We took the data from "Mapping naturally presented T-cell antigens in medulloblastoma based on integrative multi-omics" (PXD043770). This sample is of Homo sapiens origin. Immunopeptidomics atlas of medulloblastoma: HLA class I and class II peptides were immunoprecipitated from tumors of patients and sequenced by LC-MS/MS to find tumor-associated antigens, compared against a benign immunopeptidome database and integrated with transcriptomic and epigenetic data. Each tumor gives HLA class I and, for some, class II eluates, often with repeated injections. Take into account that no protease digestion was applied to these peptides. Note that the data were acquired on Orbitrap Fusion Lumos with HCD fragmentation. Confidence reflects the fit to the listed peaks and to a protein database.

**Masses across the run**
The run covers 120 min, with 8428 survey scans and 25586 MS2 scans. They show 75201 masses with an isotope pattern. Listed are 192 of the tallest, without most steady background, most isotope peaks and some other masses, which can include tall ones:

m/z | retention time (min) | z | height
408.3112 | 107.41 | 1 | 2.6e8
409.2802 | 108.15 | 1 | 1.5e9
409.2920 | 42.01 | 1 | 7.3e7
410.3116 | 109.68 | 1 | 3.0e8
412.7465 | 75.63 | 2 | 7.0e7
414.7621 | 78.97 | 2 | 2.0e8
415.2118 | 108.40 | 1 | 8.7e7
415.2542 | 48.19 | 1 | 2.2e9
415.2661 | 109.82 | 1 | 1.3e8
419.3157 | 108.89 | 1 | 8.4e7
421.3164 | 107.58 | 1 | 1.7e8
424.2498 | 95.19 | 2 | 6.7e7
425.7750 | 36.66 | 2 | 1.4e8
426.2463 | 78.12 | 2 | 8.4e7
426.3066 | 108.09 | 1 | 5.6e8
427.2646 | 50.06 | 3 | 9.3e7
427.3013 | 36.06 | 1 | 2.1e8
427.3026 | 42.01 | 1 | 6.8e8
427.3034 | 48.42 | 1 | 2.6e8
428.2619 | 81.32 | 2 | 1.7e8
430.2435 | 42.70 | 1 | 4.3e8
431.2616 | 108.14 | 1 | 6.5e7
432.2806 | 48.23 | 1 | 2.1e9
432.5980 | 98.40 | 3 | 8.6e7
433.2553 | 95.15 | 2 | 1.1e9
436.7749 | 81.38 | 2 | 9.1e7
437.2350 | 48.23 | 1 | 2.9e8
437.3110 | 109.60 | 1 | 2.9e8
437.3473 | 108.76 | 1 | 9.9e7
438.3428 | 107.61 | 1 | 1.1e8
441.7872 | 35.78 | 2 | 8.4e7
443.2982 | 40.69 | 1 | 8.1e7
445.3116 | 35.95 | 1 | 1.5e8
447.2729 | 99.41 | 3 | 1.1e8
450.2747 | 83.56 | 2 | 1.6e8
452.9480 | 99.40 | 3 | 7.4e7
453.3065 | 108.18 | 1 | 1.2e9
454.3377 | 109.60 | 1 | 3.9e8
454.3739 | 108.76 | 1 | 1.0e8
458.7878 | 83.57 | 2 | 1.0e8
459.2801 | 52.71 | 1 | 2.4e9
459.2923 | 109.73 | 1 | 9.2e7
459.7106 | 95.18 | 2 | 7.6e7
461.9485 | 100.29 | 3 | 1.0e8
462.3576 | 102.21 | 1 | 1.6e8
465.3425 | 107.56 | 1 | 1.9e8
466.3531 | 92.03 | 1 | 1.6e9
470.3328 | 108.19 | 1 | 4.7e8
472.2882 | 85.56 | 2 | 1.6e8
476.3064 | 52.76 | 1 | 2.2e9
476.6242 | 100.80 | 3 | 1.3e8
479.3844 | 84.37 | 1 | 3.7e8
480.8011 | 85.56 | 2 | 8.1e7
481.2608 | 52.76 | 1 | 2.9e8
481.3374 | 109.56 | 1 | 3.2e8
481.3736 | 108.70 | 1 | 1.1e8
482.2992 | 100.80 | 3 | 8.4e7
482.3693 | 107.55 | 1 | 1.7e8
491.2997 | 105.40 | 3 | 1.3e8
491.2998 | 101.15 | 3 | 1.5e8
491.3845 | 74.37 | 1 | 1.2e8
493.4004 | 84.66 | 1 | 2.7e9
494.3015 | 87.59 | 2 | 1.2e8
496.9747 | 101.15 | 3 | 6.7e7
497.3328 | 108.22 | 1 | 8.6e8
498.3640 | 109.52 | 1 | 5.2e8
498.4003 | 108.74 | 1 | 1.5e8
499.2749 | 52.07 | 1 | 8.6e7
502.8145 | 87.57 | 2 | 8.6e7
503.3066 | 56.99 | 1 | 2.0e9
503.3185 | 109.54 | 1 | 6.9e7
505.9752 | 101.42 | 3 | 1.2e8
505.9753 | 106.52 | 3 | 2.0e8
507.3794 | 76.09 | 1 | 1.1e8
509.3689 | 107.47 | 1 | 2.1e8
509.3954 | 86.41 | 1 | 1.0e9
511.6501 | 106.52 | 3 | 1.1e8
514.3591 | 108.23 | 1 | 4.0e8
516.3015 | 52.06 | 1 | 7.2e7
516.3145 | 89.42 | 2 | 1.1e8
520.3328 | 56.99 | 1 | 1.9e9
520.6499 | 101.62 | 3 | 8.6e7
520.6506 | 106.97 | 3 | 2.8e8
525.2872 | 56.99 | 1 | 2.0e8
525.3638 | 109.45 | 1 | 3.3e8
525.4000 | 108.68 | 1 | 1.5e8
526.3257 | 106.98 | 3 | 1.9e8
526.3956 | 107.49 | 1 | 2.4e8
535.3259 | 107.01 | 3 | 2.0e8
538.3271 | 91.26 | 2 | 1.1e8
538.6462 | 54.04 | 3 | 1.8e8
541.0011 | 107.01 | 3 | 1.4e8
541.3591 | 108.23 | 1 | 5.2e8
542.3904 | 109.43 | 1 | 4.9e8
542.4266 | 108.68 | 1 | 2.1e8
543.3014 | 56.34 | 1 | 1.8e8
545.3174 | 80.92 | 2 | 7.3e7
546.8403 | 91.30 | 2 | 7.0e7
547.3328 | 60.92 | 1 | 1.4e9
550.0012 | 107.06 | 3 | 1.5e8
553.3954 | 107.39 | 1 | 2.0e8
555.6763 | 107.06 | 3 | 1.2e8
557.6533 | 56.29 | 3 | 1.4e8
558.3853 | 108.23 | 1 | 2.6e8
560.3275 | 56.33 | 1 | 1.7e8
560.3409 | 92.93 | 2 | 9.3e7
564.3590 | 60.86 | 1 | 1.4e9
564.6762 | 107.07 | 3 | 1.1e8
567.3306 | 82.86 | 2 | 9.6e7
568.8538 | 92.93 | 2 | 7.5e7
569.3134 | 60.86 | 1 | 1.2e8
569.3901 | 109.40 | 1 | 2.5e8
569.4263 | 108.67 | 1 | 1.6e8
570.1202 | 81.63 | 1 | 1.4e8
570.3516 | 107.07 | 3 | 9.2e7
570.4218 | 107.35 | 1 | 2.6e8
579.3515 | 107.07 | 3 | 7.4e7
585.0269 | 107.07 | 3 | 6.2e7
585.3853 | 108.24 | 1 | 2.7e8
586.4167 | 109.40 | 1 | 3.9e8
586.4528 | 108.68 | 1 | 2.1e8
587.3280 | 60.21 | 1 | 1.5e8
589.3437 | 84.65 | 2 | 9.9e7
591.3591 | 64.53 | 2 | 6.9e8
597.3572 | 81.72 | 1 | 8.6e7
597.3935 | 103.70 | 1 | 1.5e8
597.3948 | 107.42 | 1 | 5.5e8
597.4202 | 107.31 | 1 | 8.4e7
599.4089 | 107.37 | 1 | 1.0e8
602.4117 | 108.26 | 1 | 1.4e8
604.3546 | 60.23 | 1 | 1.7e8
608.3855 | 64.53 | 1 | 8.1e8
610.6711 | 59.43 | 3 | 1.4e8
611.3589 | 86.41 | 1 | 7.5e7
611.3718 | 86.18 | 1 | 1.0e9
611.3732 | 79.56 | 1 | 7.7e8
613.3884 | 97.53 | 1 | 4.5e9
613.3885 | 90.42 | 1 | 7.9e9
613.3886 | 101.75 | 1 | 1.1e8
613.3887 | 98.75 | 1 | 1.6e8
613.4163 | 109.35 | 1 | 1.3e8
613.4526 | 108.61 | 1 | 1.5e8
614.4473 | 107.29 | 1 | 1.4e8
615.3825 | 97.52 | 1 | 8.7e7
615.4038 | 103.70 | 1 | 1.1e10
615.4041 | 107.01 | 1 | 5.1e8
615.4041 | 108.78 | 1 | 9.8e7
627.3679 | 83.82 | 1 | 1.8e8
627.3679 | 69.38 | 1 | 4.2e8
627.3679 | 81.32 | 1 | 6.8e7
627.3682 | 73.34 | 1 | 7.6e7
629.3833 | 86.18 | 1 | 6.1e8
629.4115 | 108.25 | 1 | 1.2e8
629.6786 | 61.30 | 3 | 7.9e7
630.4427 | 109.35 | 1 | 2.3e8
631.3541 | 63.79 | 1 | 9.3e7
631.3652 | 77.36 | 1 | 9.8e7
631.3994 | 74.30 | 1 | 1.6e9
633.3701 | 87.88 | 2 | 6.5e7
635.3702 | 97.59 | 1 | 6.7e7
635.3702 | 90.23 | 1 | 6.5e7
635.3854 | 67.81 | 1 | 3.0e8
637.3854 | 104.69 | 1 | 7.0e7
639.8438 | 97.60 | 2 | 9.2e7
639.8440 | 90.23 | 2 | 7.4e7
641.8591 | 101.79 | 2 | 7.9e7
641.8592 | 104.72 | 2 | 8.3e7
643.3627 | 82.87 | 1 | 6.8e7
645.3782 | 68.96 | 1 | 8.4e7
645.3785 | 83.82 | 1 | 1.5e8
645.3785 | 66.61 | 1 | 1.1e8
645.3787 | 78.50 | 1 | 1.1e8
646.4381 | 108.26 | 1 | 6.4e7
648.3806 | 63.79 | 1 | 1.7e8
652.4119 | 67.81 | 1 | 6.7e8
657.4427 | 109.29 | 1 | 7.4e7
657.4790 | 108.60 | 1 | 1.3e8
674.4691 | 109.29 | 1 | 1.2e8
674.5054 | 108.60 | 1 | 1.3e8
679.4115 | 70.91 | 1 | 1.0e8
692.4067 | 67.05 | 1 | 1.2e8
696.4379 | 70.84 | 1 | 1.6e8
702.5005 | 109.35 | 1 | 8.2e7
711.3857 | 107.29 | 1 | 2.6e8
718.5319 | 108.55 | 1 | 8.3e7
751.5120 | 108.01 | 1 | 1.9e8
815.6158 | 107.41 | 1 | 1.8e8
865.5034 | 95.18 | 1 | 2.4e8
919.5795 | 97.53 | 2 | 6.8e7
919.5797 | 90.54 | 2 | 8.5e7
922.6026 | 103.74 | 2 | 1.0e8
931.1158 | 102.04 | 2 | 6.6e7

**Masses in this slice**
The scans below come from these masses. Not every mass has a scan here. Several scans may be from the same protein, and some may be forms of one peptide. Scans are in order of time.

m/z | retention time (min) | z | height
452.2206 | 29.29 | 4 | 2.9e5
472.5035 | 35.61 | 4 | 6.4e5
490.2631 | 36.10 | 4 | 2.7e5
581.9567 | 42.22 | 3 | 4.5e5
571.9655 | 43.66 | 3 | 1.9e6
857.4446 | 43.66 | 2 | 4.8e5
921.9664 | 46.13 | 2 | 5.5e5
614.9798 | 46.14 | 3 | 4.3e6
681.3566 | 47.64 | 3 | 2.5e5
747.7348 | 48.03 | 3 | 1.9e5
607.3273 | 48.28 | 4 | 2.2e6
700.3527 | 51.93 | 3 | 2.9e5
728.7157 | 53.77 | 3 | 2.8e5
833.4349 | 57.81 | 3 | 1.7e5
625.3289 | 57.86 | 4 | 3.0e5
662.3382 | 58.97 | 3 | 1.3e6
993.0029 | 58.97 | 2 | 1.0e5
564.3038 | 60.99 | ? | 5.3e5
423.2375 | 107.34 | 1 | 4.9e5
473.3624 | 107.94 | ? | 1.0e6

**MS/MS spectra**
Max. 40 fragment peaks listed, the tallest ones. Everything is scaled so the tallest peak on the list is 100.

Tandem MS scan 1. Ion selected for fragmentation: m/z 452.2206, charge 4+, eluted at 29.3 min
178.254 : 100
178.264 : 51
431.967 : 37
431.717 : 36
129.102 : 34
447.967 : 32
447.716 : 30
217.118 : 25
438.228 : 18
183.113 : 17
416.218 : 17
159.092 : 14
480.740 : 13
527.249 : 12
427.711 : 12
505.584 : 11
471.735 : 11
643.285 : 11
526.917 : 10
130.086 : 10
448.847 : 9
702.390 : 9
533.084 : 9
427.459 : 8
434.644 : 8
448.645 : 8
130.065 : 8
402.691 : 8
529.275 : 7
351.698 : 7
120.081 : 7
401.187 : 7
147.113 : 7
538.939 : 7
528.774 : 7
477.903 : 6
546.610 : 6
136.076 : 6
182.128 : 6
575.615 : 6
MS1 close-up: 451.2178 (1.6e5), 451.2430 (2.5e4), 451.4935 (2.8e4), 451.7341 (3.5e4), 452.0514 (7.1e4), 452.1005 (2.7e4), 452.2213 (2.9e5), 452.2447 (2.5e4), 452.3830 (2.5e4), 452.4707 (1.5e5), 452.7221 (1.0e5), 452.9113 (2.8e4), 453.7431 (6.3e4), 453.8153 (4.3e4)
Annotated peaks: 129.102 -> y1-H2O+, 130.086 -> y1-NH3+, 147.113 -> y1+, 159.092 -> imm(W), 351.698 -> y6++, 416.218 -> y7++, 447.716 -> parent-H2O++++, 447.967 -> parent-NH3++++, 471.735 -> y8-H2O++, 477.903 -> y11+++, 480.740 -> y8++, 526.917 -> y12+++, 527.249 -> y12+++ iso1, 643.285 -> b5-NH3+, 702.390 -> y6+
Top hit: QVM[Oxidation]REWEEAERQAK
Confidence in the match: 90%
Other candidates: none

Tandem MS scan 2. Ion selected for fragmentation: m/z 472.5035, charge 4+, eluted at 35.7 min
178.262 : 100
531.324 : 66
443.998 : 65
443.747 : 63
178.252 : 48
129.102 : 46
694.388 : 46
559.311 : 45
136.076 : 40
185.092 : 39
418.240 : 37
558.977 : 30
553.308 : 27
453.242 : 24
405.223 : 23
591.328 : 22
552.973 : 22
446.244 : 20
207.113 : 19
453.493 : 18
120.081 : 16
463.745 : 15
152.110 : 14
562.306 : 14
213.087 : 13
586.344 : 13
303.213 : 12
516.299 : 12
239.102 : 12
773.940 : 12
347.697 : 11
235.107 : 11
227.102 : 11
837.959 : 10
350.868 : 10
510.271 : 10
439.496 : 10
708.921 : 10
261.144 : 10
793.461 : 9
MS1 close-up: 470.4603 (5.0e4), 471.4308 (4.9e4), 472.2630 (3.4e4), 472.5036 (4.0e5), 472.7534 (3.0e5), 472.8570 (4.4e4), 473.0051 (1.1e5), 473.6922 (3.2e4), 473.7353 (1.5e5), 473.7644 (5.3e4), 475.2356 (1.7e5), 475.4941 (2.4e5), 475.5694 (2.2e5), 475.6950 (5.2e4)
Annotated peaks: 129.102 -> y1-H2O+, 136.076 -> imm(Y), 152.110 -> y2++, 185.092 -> a2+, 213.087 -> b2+, 303.213 -> y2+, 347.697 -> y5++, 350.868 -> y8+++, 418.240 -> y3+, 443.747 -> y14++++, 443.998 -> y14++++ iso1, 453.242 -> y7-NH3++, 531.324 -> y4+, 558.977 -> y13+++, 559.311 -> y13+++ iso1, 591.328 -> y14+++, 694.388 -> y5+, 708.921 -> y11++, 793.461 -> y6+, 837.959 -> y13++
Top hit: DPEEIRPKEVYLDRK
Confidence in the match: 99%
Other candidates: none

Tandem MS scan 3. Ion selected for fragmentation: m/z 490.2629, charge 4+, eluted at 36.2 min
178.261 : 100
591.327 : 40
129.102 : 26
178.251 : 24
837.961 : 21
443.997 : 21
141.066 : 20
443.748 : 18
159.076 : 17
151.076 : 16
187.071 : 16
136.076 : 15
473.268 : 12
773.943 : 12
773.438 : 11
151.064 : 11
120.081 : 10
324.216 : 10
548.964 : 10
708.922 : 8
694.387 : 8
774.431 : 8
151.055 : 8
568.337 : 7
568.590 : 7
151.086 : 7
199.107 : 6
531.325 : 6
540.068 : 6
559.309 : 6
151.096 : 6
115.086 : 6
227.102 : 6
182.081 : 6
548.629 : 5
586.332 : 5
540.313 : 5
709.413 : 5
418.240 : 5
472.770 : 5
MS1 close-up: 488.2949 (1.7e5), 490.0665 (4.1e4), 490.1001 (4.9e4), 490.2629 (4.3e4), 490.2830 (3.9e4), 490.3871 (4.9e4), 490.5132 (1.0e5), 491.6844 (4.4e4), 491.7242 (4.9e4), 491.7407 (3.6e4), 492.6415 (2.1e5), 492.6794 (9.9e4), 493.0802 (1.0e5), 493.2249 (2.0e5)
Against scan 2, this peptide measures about 71.04 Da heavier. Shared peaks include that scan's y3+, y4+, y5+, y11++, y13++, y14+++ and y14++++.
Annotated peaks: 129.102 -> y1-H2O+, 136.076 -> imm(Y), 159.076 -> a2+, 187.071 -> b2+, 418.240 -> y3+, 443.748 -> y14++++, 443.997 -> y14++++ iso1, 531.325 -> y4+, 591.327 -> y14+++, 694.387 -> y5+, 708.922 -> y11++, 773.438 -> y12++, 773.943 -> y12++ iso1, 837.961 -> y13++
Top hit: ADPEEIRPKEVYLDRK
Confidence in the match: 90%
Other candidates: none

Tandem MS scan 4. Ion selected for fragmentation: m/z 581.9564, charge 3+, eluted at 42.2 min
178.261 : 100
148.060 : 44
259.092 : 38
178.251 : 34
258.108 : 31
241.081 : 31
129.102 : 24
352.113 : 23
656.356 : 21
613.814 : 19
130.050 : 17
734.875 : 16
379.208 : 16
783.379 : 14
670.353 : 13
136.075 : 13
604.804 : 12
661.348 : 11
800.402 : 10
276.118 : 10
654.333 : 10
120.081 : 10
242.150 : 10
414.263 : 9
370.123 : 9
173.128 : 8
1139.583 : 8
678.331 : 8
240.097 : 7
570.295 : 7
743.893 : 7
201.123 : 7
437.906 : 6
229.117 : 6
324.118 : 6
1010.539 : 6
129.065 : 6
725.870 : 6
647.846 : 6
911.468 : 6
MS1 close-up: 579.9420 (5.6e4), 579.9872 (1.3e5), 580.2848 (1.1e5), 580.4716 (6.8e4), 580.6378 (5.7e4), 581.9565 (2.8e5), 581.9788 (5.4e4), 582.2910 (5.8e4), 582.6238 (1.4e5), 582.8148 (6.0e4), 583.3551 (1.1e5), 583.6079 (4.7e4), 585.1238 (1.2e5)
Annotated peaks: 120.081 -> imm(F), 130.050 -> y1-H2O+, 148.060 -> y1+, 173.128 -> internal SL-CO, 201.123 -> internal SL, 229.117 -> internal VE, 242.150 -> b2+, 258.108 -> y2-H2O+, 259.092 -> y2-NH3+, 276.118 -> y2+, 379.208 -> b3+, 570.295 -> b9++, 604.804 -> b10-H2O++, 613.814 -> b10++, 654.333 -> b5+, 661.348 -> b11-H2O++, 670.353 -> b11++, 725.870 -> b12-H2O++, 734.875 -> b12++, 783.379 -> b6+, 911.468 -> b7+, 1010.539 -> b8+, 1139.583 -> b9+
Top hit: IQHFQEKVESLEQE
Confidence in the match: 99%
Other candidates: none

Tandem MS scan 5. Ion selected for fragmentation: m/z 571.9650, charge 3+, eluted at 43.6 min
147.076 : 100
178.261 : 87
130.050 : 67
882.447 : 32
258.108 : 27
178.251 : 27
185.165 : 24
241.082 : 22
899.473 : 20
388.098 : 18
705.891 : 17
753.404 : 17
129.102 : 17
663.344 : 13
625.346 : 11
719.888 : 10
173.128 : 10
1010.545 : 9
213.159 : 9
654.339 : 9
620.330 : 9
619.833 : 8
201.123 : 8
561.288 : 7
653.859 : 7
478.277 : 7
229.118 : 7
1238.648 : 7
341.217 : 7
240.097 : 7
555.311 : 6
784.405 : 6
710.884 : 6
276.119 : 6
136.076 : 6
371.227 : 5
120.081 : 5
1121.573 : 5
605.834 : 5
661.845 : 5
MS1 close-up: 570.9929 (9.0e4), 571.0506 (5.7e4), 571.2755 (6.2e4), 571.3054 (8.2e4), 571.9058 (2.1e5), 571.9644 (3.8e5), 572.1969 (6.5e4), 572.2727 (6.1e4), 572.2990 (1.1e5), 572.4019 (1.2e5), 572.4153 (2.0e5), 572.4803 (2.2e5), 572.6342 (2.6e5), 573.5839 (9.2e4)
Annotated peaks: 120.081 -> imm(F), 130.050 -> y1-NH3+, 147.076 -> y1+, 173.128 -> internal SL-CO, 185.165 -> a2+, 201.123 -> internal SL, 213.159 -> b2+, 229.118 -> internal VE, 258.108 -> y2-H2O+, 276.119 -> y2+, 341.217 -> b3+, 478.277 -> b4+, 555.311 -> b9++, 619.833 -> b10++, 620.330 -> b10++ iso1, 625.346 -> b5+, 654.339 -> b11-H2O++, 663.344 -> b11++, 710.884 -> b12-H2O++, 719.888 -> b12++, 753.404 -> b6+, 784.405 -> b13++, 882.447 -> b7+, 1010.545 -> b8+, 1238.648 -> b10+
Top hit: VIQHFQEKVESLEQ
Confidence in the match: 99%
Other candidates: none

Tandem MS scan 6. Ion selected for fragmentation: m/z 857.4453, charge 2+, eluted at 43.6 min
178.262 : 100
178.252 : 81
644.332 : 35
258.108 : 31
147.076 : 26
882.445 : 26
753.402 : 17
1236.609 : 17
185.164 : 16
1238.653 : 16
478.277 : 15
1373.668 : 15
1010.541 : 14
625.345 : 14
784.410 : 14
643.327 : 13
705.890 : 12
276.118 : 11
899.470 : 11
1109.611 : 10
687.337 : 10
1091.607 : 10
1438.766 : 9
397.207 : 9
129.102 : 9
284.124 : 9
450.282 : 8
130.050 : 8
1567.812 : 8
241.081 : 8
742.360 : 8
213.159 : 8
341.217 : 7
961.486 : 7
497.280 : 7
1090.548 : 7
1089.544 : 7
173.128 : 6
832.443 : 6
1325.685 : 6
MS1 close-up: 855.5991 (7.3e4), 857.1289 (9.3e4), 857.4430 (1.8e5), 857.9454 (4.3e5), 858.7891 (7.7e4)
The same neutral mass as scan 5, at another charge and at about the same time. Recurring here: scan 5's b5+, b6+, b7+, b8+, b10+, b13++, y1+ and y2+.
Annotated peaks: 130.050 -> y1-NH3+, 147.076 -> y1+, 185.164 -> a2+, 213.159 -> b2+, 258.108 -> y2-H2O+, 276.118 -> y2+, 341.217 -> b3+, 450.282 -> a4+, 478.277 -> b4+, 625.345 -> b5+, 687.337 -> y11++, 742.360 -> y12-H2O++, 753.402 -> b6+, 784.410 -> b13++, 832.443 -> y7+, 882.445 -> b7+, 961.486 -> y8+, 1010.541 -> b8+, 1089.544 -> y9+, 1090.548 -> y9+ iso1, 1091.607 -> b9-H2O+, 1109.611 -> b9+, 1236.609 -> y10+, 1238.653 -> b10+, 1325.685 -> b11+, 1373.668 -> y11+, 1438.766 -> b12+, 1567.812 -> b13+
Top hit: VIQHFQEKVESLEQ
Confidence in the match: 99%
Other candidates: none

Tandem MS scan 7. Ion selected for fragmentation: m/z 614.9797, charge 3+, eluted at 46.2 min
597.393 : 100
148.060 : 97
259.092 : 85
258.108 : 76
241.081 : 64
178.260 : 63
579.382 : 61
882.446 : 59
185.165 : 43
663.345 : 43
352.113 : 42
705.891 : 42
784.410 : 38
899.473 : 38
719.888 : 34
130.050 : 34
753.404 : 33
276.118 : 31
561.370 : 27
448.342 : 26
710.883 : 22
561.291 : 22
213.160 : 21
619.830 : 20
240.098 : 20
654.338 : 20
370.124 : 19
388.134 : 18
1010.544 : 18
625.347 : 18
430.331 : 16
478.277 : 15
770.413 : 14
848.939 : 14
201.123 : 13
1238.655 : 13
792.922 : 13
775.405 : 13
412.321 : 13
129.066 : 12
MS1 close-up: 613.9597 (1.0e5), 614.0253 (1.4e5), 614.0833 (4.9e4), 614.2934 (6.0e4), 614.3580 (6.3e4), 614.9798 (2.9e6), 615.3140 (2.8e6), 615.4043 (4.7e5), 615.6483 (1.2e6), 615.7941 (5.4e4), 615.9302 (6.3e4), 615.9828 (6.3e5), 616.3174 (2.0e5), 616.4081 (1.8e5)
Relative to scan 4, the neutral mass is about 99.07 Da heavier. Shared peaks include that scan's y1+ and y2+. Moved by the same mass: that scan's b3+ to 478.277 (b4+ here), b5+ to 753.404 (b6+ here), b6+ to 882.446 (b7+ here), b7+ to 1010.544 (b8+ here), b9+ to 1238.655 (b10+ here).
Annotated peaks: 130.050 -> y1-H2O+, 148.060 -> y1+, 185.165 -> a2+, 201.123 -> internal SL, 213.160 -> b2+, 258.108 -> y2-H2O+, 259.092 -> y2-NH3+, 276.118 -> y2+, 388.134 -> y3-NH3+, 478.277 -> b4+, 619.830 -> b10++, 625.347 -> b5+, 654.338 -> b11-H2O++, 663.345 -> b11++, 710.883 -> b12-H2O++, 719.888 -> b12++, 753.404 -> b6+, 775.405 -> b13-H2O++, 784.410 -> b13++, 882.446 -> b7+, 1010.544 -> b8+, 1238.655 -> b10+
Top hit: VIQHFQEKVESLEQE
Confidence in the match: 99%
Other candidates: none

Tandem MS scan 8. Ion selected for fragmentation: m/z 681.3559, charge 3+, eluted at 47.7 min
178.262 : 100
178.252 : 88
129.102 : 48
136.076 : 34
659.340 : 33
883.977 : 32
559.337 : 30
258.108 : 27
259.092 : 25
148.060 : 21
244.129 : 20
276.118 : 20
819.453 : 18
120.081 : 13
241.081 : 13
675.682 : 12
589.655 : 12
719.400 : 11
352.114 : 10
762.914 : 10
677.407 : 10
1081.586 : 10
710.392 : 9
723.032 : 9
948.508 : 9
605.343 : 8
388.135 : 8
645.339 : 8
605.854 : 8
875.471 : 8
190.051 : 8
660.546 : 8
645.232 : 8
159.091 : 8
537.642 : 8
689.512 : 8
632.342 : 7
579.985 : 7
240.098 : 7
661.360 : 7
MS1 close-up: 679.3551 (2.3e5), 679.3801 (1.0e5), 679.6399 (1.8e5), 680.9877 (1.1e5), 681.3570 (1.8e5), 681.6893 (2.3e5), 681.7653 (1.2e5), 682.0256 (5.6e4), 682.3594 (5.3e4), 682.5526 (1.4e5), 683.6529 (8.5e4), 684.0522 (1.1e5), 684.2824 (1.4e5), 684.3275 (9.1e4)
Compared with scan 7, this peptide measures about 199.13 Da heavier. Shared peaks include scan 7's y1+ and y2+. Shifted by that mass, divided by the ion's charge: that scan's b4+ to 677.407 (b6+ here), b7+ to 1081.586 (b9+ here), b10++ to 719.400 (b12++ here), b11++ to 762.914 (b13++ here), b12++ to 819.453 (b14++ here).
Annotated peaks: 120.081 -> imm(F), 148.060 -> y1+, 258.108 -> y2-H2O+, 259.092 -> y2-NH3+, 276.118 -> y2+, 388.135 -> y3-NH3+, 605.343 -> b10++, 675.682 -> parent-NH3+++, 677.407 -> b6+, 710.392 -> b12-H2O++, 719.400 -> b12++, 762.914 -> b13++, 819.453 -> b14++, 875.471 -> b15-NH3++, 883.977 -> b15++, 1081.586 -> b9+
Top hit: KAVIQHFQEKVESLEQE
Confidence in the match: 99%
Other candidates: none

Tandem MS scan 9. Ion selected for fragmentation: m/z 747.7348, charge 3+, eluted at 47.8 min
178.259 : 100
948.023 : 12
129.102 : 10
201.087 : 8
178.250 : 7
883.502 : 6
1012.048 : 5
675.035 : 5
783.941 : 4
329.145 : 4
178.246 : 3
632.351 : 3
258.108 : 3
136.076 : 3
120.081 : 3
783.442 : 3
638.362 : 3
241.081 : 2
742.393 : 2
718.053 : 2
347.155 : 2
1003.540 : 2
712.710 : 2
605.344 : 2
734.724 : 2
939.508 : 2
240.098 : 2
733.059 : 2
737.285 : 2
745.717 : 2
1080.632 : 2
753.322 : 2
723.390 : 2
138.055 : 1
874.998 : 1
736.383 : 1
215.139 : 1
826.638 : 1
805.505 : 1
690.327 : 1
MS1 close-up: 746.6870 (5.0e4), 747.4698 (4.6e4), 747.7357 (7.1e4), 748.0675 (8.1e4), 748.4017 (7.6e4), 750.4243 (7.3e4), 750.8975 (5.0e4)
Annotated peaks: 120.081 -> imm(F), 129.102 -> b2++, 201.087 -> y2-H2O+, 329.145 -> y3-H2O+, 347.155 -> y3+, 605.344 -> b10++, 783.442 -> b13++, 783.941 -> b13++ iso1, 805.505 -> b7+, 874.998 -> b15-NH3++, 883.502 -> b15++, 939.508 -> b16-NH3++, 948.023 -> b16++, 1003.540 -> b17-NH3++, 1012.048 -> b17++, 1080.632 -> b9+
Top hit: KKAVIQHFQEKVESLEQEA
Confidence in the match: 90%
Other candidates: none

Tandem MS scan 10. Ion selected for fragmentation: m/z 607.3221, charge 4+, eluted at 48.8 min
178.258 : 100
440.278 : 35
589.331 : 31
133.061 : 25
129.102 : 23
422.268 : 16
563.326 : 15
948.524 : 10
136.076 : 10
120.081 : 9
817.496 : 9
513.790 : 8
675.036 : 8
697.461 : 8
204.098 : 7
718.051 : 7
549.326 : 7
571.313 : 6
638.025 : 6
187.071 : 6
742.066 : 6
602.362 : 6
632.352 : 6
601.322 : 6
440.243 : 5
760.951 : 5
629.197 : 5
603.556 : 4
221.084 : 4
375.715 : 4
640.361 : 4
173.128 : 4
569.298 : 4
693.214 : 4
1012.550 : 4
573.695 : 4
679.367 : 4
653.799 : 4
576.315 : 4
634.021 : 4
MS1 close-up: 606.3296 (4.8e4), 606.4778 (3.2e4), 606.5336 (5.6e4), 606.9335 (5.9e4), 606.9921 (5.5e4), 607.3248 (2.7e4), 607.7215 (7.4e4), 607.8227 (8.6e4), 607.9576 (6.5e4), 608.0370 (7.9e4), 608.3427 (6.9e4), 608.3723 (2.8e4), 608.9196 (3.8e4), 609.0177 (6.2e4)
Annotated peaks: 120.081 -> imm(F), 129.102 -> b2++, 133.061 -> y1+, 187.071 -> y2-NH3+, 204.098 -> y2+, 589.331 -> b15+++, 632.352 -> b16+++, 675.036 -> b17+++, 718.051 -> b18+++
Top hit: KKAVIQHFQEKVESLEQEAAN
Confidence in the match: 90%
Other candidates: none

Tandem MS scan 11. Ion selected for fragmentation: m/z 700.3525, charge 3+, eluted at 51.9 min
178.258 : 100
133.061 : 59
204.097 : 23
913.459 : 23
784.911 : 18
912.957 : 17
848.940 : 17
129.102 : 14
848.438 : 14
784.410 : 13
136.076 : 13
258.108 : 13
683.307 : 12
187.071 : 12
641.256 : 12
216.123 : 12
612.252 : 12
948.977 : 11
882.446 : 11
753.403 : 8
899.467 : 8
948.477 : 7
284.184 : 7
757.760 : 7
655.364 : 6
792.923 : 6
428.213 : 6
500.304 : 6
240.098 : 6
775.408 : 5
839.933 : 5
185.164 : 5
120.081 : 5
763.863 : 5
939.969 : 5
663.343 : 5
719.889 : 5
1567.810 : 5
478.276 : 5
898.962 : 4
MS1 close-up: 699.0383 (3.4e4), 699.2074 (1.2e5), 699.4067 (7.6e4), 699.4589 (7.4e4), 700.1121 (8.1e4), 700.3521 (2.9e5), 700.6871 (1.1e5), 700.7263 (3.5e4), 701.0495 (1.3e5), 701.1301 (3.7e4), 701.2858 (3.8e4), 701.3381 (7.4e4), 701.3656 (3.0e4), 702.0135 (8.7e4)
Against scan 7, the neutral mass is about 256.12 Da heavier. Shared peaks include scan 7's b4+, b6+, b7+, b11++, b12++ and b13++.
Annotated peaks: 120.081 -> imm(F), 133.061 -> y1+, 185.164 -> a2+, 187.071 -> y2-NH3+, 204.097 -> y2+, 258.108 -> y3-NH3+, 478.276 -> b4+, 663.343 -> b11++, 719.889 -> b12++, 753.403 -> b6+, 775.408 -> b13-H2O++, 784.410 -> b13++, 784.911 -> b13++ iso1, 848.438 -> b14++, 848.940 -> b14++ iso1, 882.446 -> b7+, 912.957 -> b15++, 913.459 -> b15++ iso1, 939.969 -> b16-NH3++, 948.477 -> b16++, 948.977 -> b16++ iso1, 1567.810 -> b13+
Top hit: VIQHFQEKVESLEQEAAN
Confidence in the match: 99%
Other candidates: none

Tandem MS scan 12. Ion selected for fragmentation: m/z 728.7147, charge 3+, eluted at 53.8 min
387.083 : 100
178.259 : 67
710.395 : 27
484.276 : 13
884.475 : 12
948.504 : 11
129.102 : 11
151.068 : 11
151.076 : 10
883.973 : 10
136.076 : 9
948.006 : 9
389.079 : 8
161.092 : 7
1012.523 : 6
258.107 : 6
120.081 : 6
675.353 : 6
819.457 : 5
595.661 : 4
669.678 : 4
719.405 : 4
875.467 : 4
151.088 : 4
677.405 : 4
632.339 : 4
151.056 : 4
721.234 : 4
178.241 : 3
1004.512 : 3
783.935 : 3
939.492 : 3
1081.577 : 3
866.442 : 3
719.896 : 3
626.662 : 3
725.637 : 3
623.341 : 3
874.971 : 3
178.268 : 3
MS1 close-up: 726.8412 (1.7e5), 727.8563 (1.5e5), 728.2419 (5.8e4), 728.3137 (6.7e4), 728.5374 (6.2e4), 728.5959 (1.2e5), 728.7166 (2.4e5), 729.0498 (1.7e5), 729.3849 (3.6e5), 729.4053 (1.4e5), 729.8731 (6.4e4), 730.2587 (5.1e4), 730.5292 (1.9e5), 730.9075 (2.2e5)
Against scan 8, this peptide measures about 142.08 Da heavier. Recurring here: scan 8's b6+, b9+, b12++, b14++ and b15++.
Annotated peaks: 120.081 -> imm(F), 161.092 -> y2+, 677.405 -> b6+, 710.395 -> b12-H2O++, 719.405 -> b12++, 819.457 -> b14++, 874.971 -> b15-H2O++, 875.467 -> b15-NH3++, 883.973 -> b15++, 884.475 -> b15++ iso1, 939.492 -> b16-NH3++, 948.006 -> b16++, 948.504 -> b16++ iso1, 1012.523 -> b17++, 1081.577 -> b9+
Top hit: KAVIQHFQEKVESLEQEAA
Confidence in the match: 90%
Other candidates: none

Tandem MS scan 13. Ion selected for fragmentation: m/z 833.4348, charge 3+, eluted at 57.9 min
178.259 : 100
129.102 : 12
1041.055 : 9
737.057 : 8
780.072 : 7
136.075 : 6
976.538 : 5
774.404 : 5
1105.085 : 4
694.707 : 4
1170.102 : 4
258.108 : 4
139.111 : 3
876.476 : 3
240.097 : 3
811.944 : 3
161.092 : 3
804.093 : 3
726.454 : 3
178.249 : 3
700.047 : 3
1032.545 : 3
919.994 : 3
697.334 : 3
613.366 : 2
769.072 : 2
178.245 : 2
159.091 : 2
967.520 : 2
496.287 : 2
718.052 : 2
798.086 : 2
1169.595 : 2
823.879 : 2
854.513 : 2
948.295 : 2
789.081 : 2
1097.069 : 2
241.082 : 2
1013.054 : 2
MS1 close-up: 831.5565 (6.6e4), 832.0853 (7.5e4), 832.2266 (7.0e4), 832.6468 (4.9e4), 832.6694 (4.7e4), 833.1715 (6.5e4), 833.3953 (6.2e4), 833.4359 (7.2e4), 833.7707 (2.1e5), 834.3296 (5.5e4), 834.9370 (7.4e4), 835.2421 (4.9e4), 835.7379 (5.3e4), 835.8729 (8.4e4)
Relative to scan 12, this peptide measures about 314.16 Da heavier. The peaks in common include scan 12's y2+. Shifted by that mass, divided by the ion's charge: scan 12's b12++ to 876.476 (b15++ here), b14++ to 976.538 (b17++ here), b15++ to 1041.055 (b18++ here), b16++ to 1105.085 (b19++ here), b17++ to 1169.595 (b20++ here).
Annotated peaks: 161.092 -> y2+, 496.287 -> b9++, 613.366 -> b6+, 726.454 -> b7+, 811.944 -> b14++, 854.513 -> b8+, 876.476 -> b15++, 919.994 -> b16++, 967.520 -> b17-H2O++, 976.538 -> b17++, 1032.545 -> b18-NH3++, 1041.055 -> b18++, 1105.085 -> b19++, 1169.595 -> b20++, 1170.102 -> b20++ iso1
Top hit: ADKKAVIQHFQEKVESLEQEAA
Confidence in the match: 99%
Other candidates: none

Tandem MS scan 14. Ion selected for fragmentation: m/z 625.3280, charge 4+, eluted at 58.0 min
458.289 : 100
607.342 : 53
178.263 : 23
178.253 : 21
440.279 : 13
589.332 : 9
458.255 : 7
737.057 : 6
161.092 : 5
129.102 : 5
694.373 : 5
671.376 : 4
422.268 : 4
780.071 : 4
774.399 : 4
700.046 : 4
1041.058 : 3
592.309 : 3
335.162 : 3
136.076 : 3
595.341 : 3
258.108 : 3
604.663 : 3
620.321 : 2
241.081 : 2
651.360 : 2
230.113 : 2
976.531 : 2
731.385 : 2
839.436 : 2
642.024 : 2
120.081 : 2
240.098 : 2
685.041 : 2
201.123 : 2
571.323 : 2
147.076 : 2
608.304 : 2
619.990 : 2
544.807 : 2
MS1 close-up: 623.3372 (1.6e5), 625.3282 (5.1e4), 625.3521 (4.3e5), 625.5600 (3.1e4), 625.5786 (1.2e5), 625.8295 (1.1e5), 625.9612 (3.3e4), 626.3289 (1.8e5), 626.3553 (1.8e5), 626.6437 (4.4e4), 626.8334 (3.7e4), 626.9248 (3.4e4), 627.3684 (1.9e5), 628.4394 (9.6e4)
The same neutral mass as scan 13, in a different charge state and at about the same time. The peaks in common include scan 13's b17++, b18++ and y2+.
Annotated peaks: 120.081 -> imm(F), 161.092 -> y2+, 651.360 -> b17+++, 694.373 -> b18+++, 737.057 -> b19+++, 780.071 -> b20+++, 976.531 -> b17++, 1041.058 -> b18++
Top hit: ADKKAVIQHFQEKVESLEQEAA
Confidence in the match: 60%
Other candidates: none

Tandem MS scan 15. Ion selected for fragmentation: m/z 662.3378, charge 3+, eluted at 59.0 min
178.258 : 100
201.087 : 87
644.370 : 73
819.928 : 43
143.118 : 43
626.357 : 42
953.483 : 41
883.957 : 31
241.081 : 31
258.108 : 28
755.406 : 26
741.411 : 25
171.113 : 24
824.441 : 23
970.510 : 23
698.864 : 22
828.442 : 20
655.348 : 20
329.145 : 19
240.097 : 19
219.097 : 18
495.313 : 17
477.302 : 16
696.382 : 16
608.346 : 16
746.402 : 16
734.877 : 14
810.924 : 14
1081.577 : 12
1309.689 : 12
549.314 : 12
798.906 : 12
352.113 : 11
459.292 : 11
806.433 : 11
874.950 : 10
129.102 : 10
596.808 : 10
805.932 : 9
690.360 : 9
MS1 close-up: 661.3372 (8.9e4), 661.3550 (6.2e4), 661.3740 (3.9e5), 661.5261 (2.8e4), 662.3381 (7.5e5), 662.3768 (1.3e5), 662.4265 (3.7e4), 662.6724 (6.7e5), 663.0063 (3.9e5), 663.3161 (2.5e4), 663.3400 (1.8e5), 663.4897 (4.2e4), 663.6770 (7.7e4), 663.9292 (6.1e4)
Against scan 9, this peptide measures about 256.19 Da lighter. Moved by the same mass, divided by the ion's charge: scan 9's b7+ to 549.314 (b5+ here), b9+ to 824.441 (b7+ here), b13++ to 655.348 (b11++ here), b15++ to 755.406 (b13++ here), b16++ to 819.928 (b14++ here).
Annotated peaks: 143.118 -> a2+, 171.113 -> b2+, 201.087 -> y2-H2O+, 219.097 -> y2+, 240.097 -> internal QE-H2O, 258.108 -> internal QE, 329.145 -> y3-H2O+, 549.314 -> b5+, 655.348 -> b11++, 696.382 -> b6+, 698.864 -> b12++, 746.402 -> b13-H2O++, 755.406 -> b13++, 806.433 -> b7-H2O+, 810.924 -> b14-H2O++, 819.928 -> b14++, 824.441 -> b7+, 874.950 -> b15-H2O++, 883.957 -> b15++, 953.483 -> b8+, 1081.577 -> b9+, 1309.689 -> b11+
Top hit: AVIQHFQEKVESLEQEA
Confidence in the match: 99%
Other candidates: none

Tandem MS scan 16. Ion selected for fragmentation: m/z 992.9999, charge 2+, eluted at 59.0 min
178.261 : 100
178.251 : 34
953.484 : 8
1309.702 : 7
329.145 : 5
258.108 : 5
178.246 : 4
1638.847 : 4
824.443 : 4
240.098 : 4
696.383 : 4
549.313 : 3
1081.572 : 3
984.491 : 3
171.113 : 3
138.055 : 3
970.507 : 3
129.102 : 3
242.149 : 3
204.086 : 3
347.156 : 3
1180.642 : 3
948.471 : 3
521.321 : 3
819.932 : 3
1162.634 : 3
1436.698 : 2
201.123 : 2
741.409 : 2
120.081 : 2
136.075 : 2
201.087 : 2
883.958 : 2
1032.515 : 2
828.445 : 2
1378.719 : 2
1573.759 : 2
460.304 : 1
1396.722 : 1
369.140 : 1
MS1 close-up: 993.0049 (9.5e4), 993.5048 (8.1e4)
Same neutral mass as scan 15, at another charge and at about the same time. Shared peaks include scan 15's b5+, b6+, b7+, b8+, b9+, b11+, b14++ and b15++.
Annotated peaks: 120.081 -> imm(F), 171.113 -> b2+, 201.087 -> y2-H2O+, 329.145 -> y3-H2O+, 347.156 -> y3+, 521.321 -> a5+, 549.313 -> b5+, 696.383 -> b6+, 819.932 -> b14++, 824.443 -> b7+, 883.958 -> b15++, 948.471 -> b16++, 953.484 -> b8+, 984.491 -> parent-NH3++, 1032.515 -> y9+, 1081.572 -> b9+, 1162.634 -> b10-H2O+, 1180.642 -> b10+, 1309.702 -> b11+, 1378.719 -> b12-H2O+, 1396.722 -> b12+, 1436.698 -> y12+, 1573.759 -> y13+, 1638.847 -> b14+
Top hit: AVIQHFQEKVESLEQEA
Confidence in the match: 99%
Other candidates: none

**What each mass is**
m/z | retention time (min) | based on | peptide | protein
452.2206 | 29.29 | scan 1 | QVM[Oxidation]REWEEAERQAK | APP
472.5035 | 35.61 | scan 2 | DPEEIRPKEVYLDRK | SYK
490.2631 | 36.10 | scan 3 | ADPEEIRPKEVYLDRK | SYK
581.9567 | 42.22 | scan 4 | IQHFQEKVESLEQE | APP
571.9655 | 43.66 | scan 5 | VIQHFQEKVESLEQ | APP
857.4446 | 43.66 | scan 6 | VIQHFQEKVESLEQ | APP
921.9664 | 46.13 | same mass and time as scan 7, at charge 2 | VIQHFQEKVESLEQE | APP
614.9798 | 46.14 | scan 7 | VIQHFQEKVESLEQE | APP
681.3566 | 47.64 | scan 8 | KAVIQHFQEKVESLEQE | APP
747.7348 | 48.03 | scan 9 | KKAVIQHFQEKVESLEQEA | APP
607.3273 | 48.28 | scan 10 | KKAVIQHFQEKVESLEQEAAN | APP
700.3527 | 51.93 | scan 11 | VIQHFQEKVESLEQEAAN | APP
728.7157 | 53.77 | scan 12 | KAVIQHFQEKVESLEQEAA | APP
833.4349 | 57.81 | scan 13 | ADKKAVIQHFQEKVESLEQEAA | APP
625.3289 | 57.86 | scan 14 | ADKKAVIQHFQEKVESLEQEAA (uncertain) | APP, if the peptide is right
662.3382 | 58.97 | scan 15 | AVIQHFQEKVESLEQEA | APP
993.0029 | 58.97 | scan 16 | AVIQHFQEKVESLEQEA | APP
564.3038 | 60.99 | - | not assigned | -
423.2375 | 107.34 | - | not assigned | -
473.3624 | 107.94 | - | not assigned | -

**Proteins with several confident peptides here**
- Scans 1, 4, 5, 6, 7, 8, 9, 10, 11, 12, 13, 15 and 16: 11 peptides of Amyloid-beta precursor protein (APP, P05067). These scans cover residues 408-421 and 426-448 of its 770 residues. Scan 14 may belong here too.
- Scans 2 and 3: 2 peptides of Tyrosine-protein kinase SYK (SYK, P43405). These scans cover residues 353-368 of its 635 residues.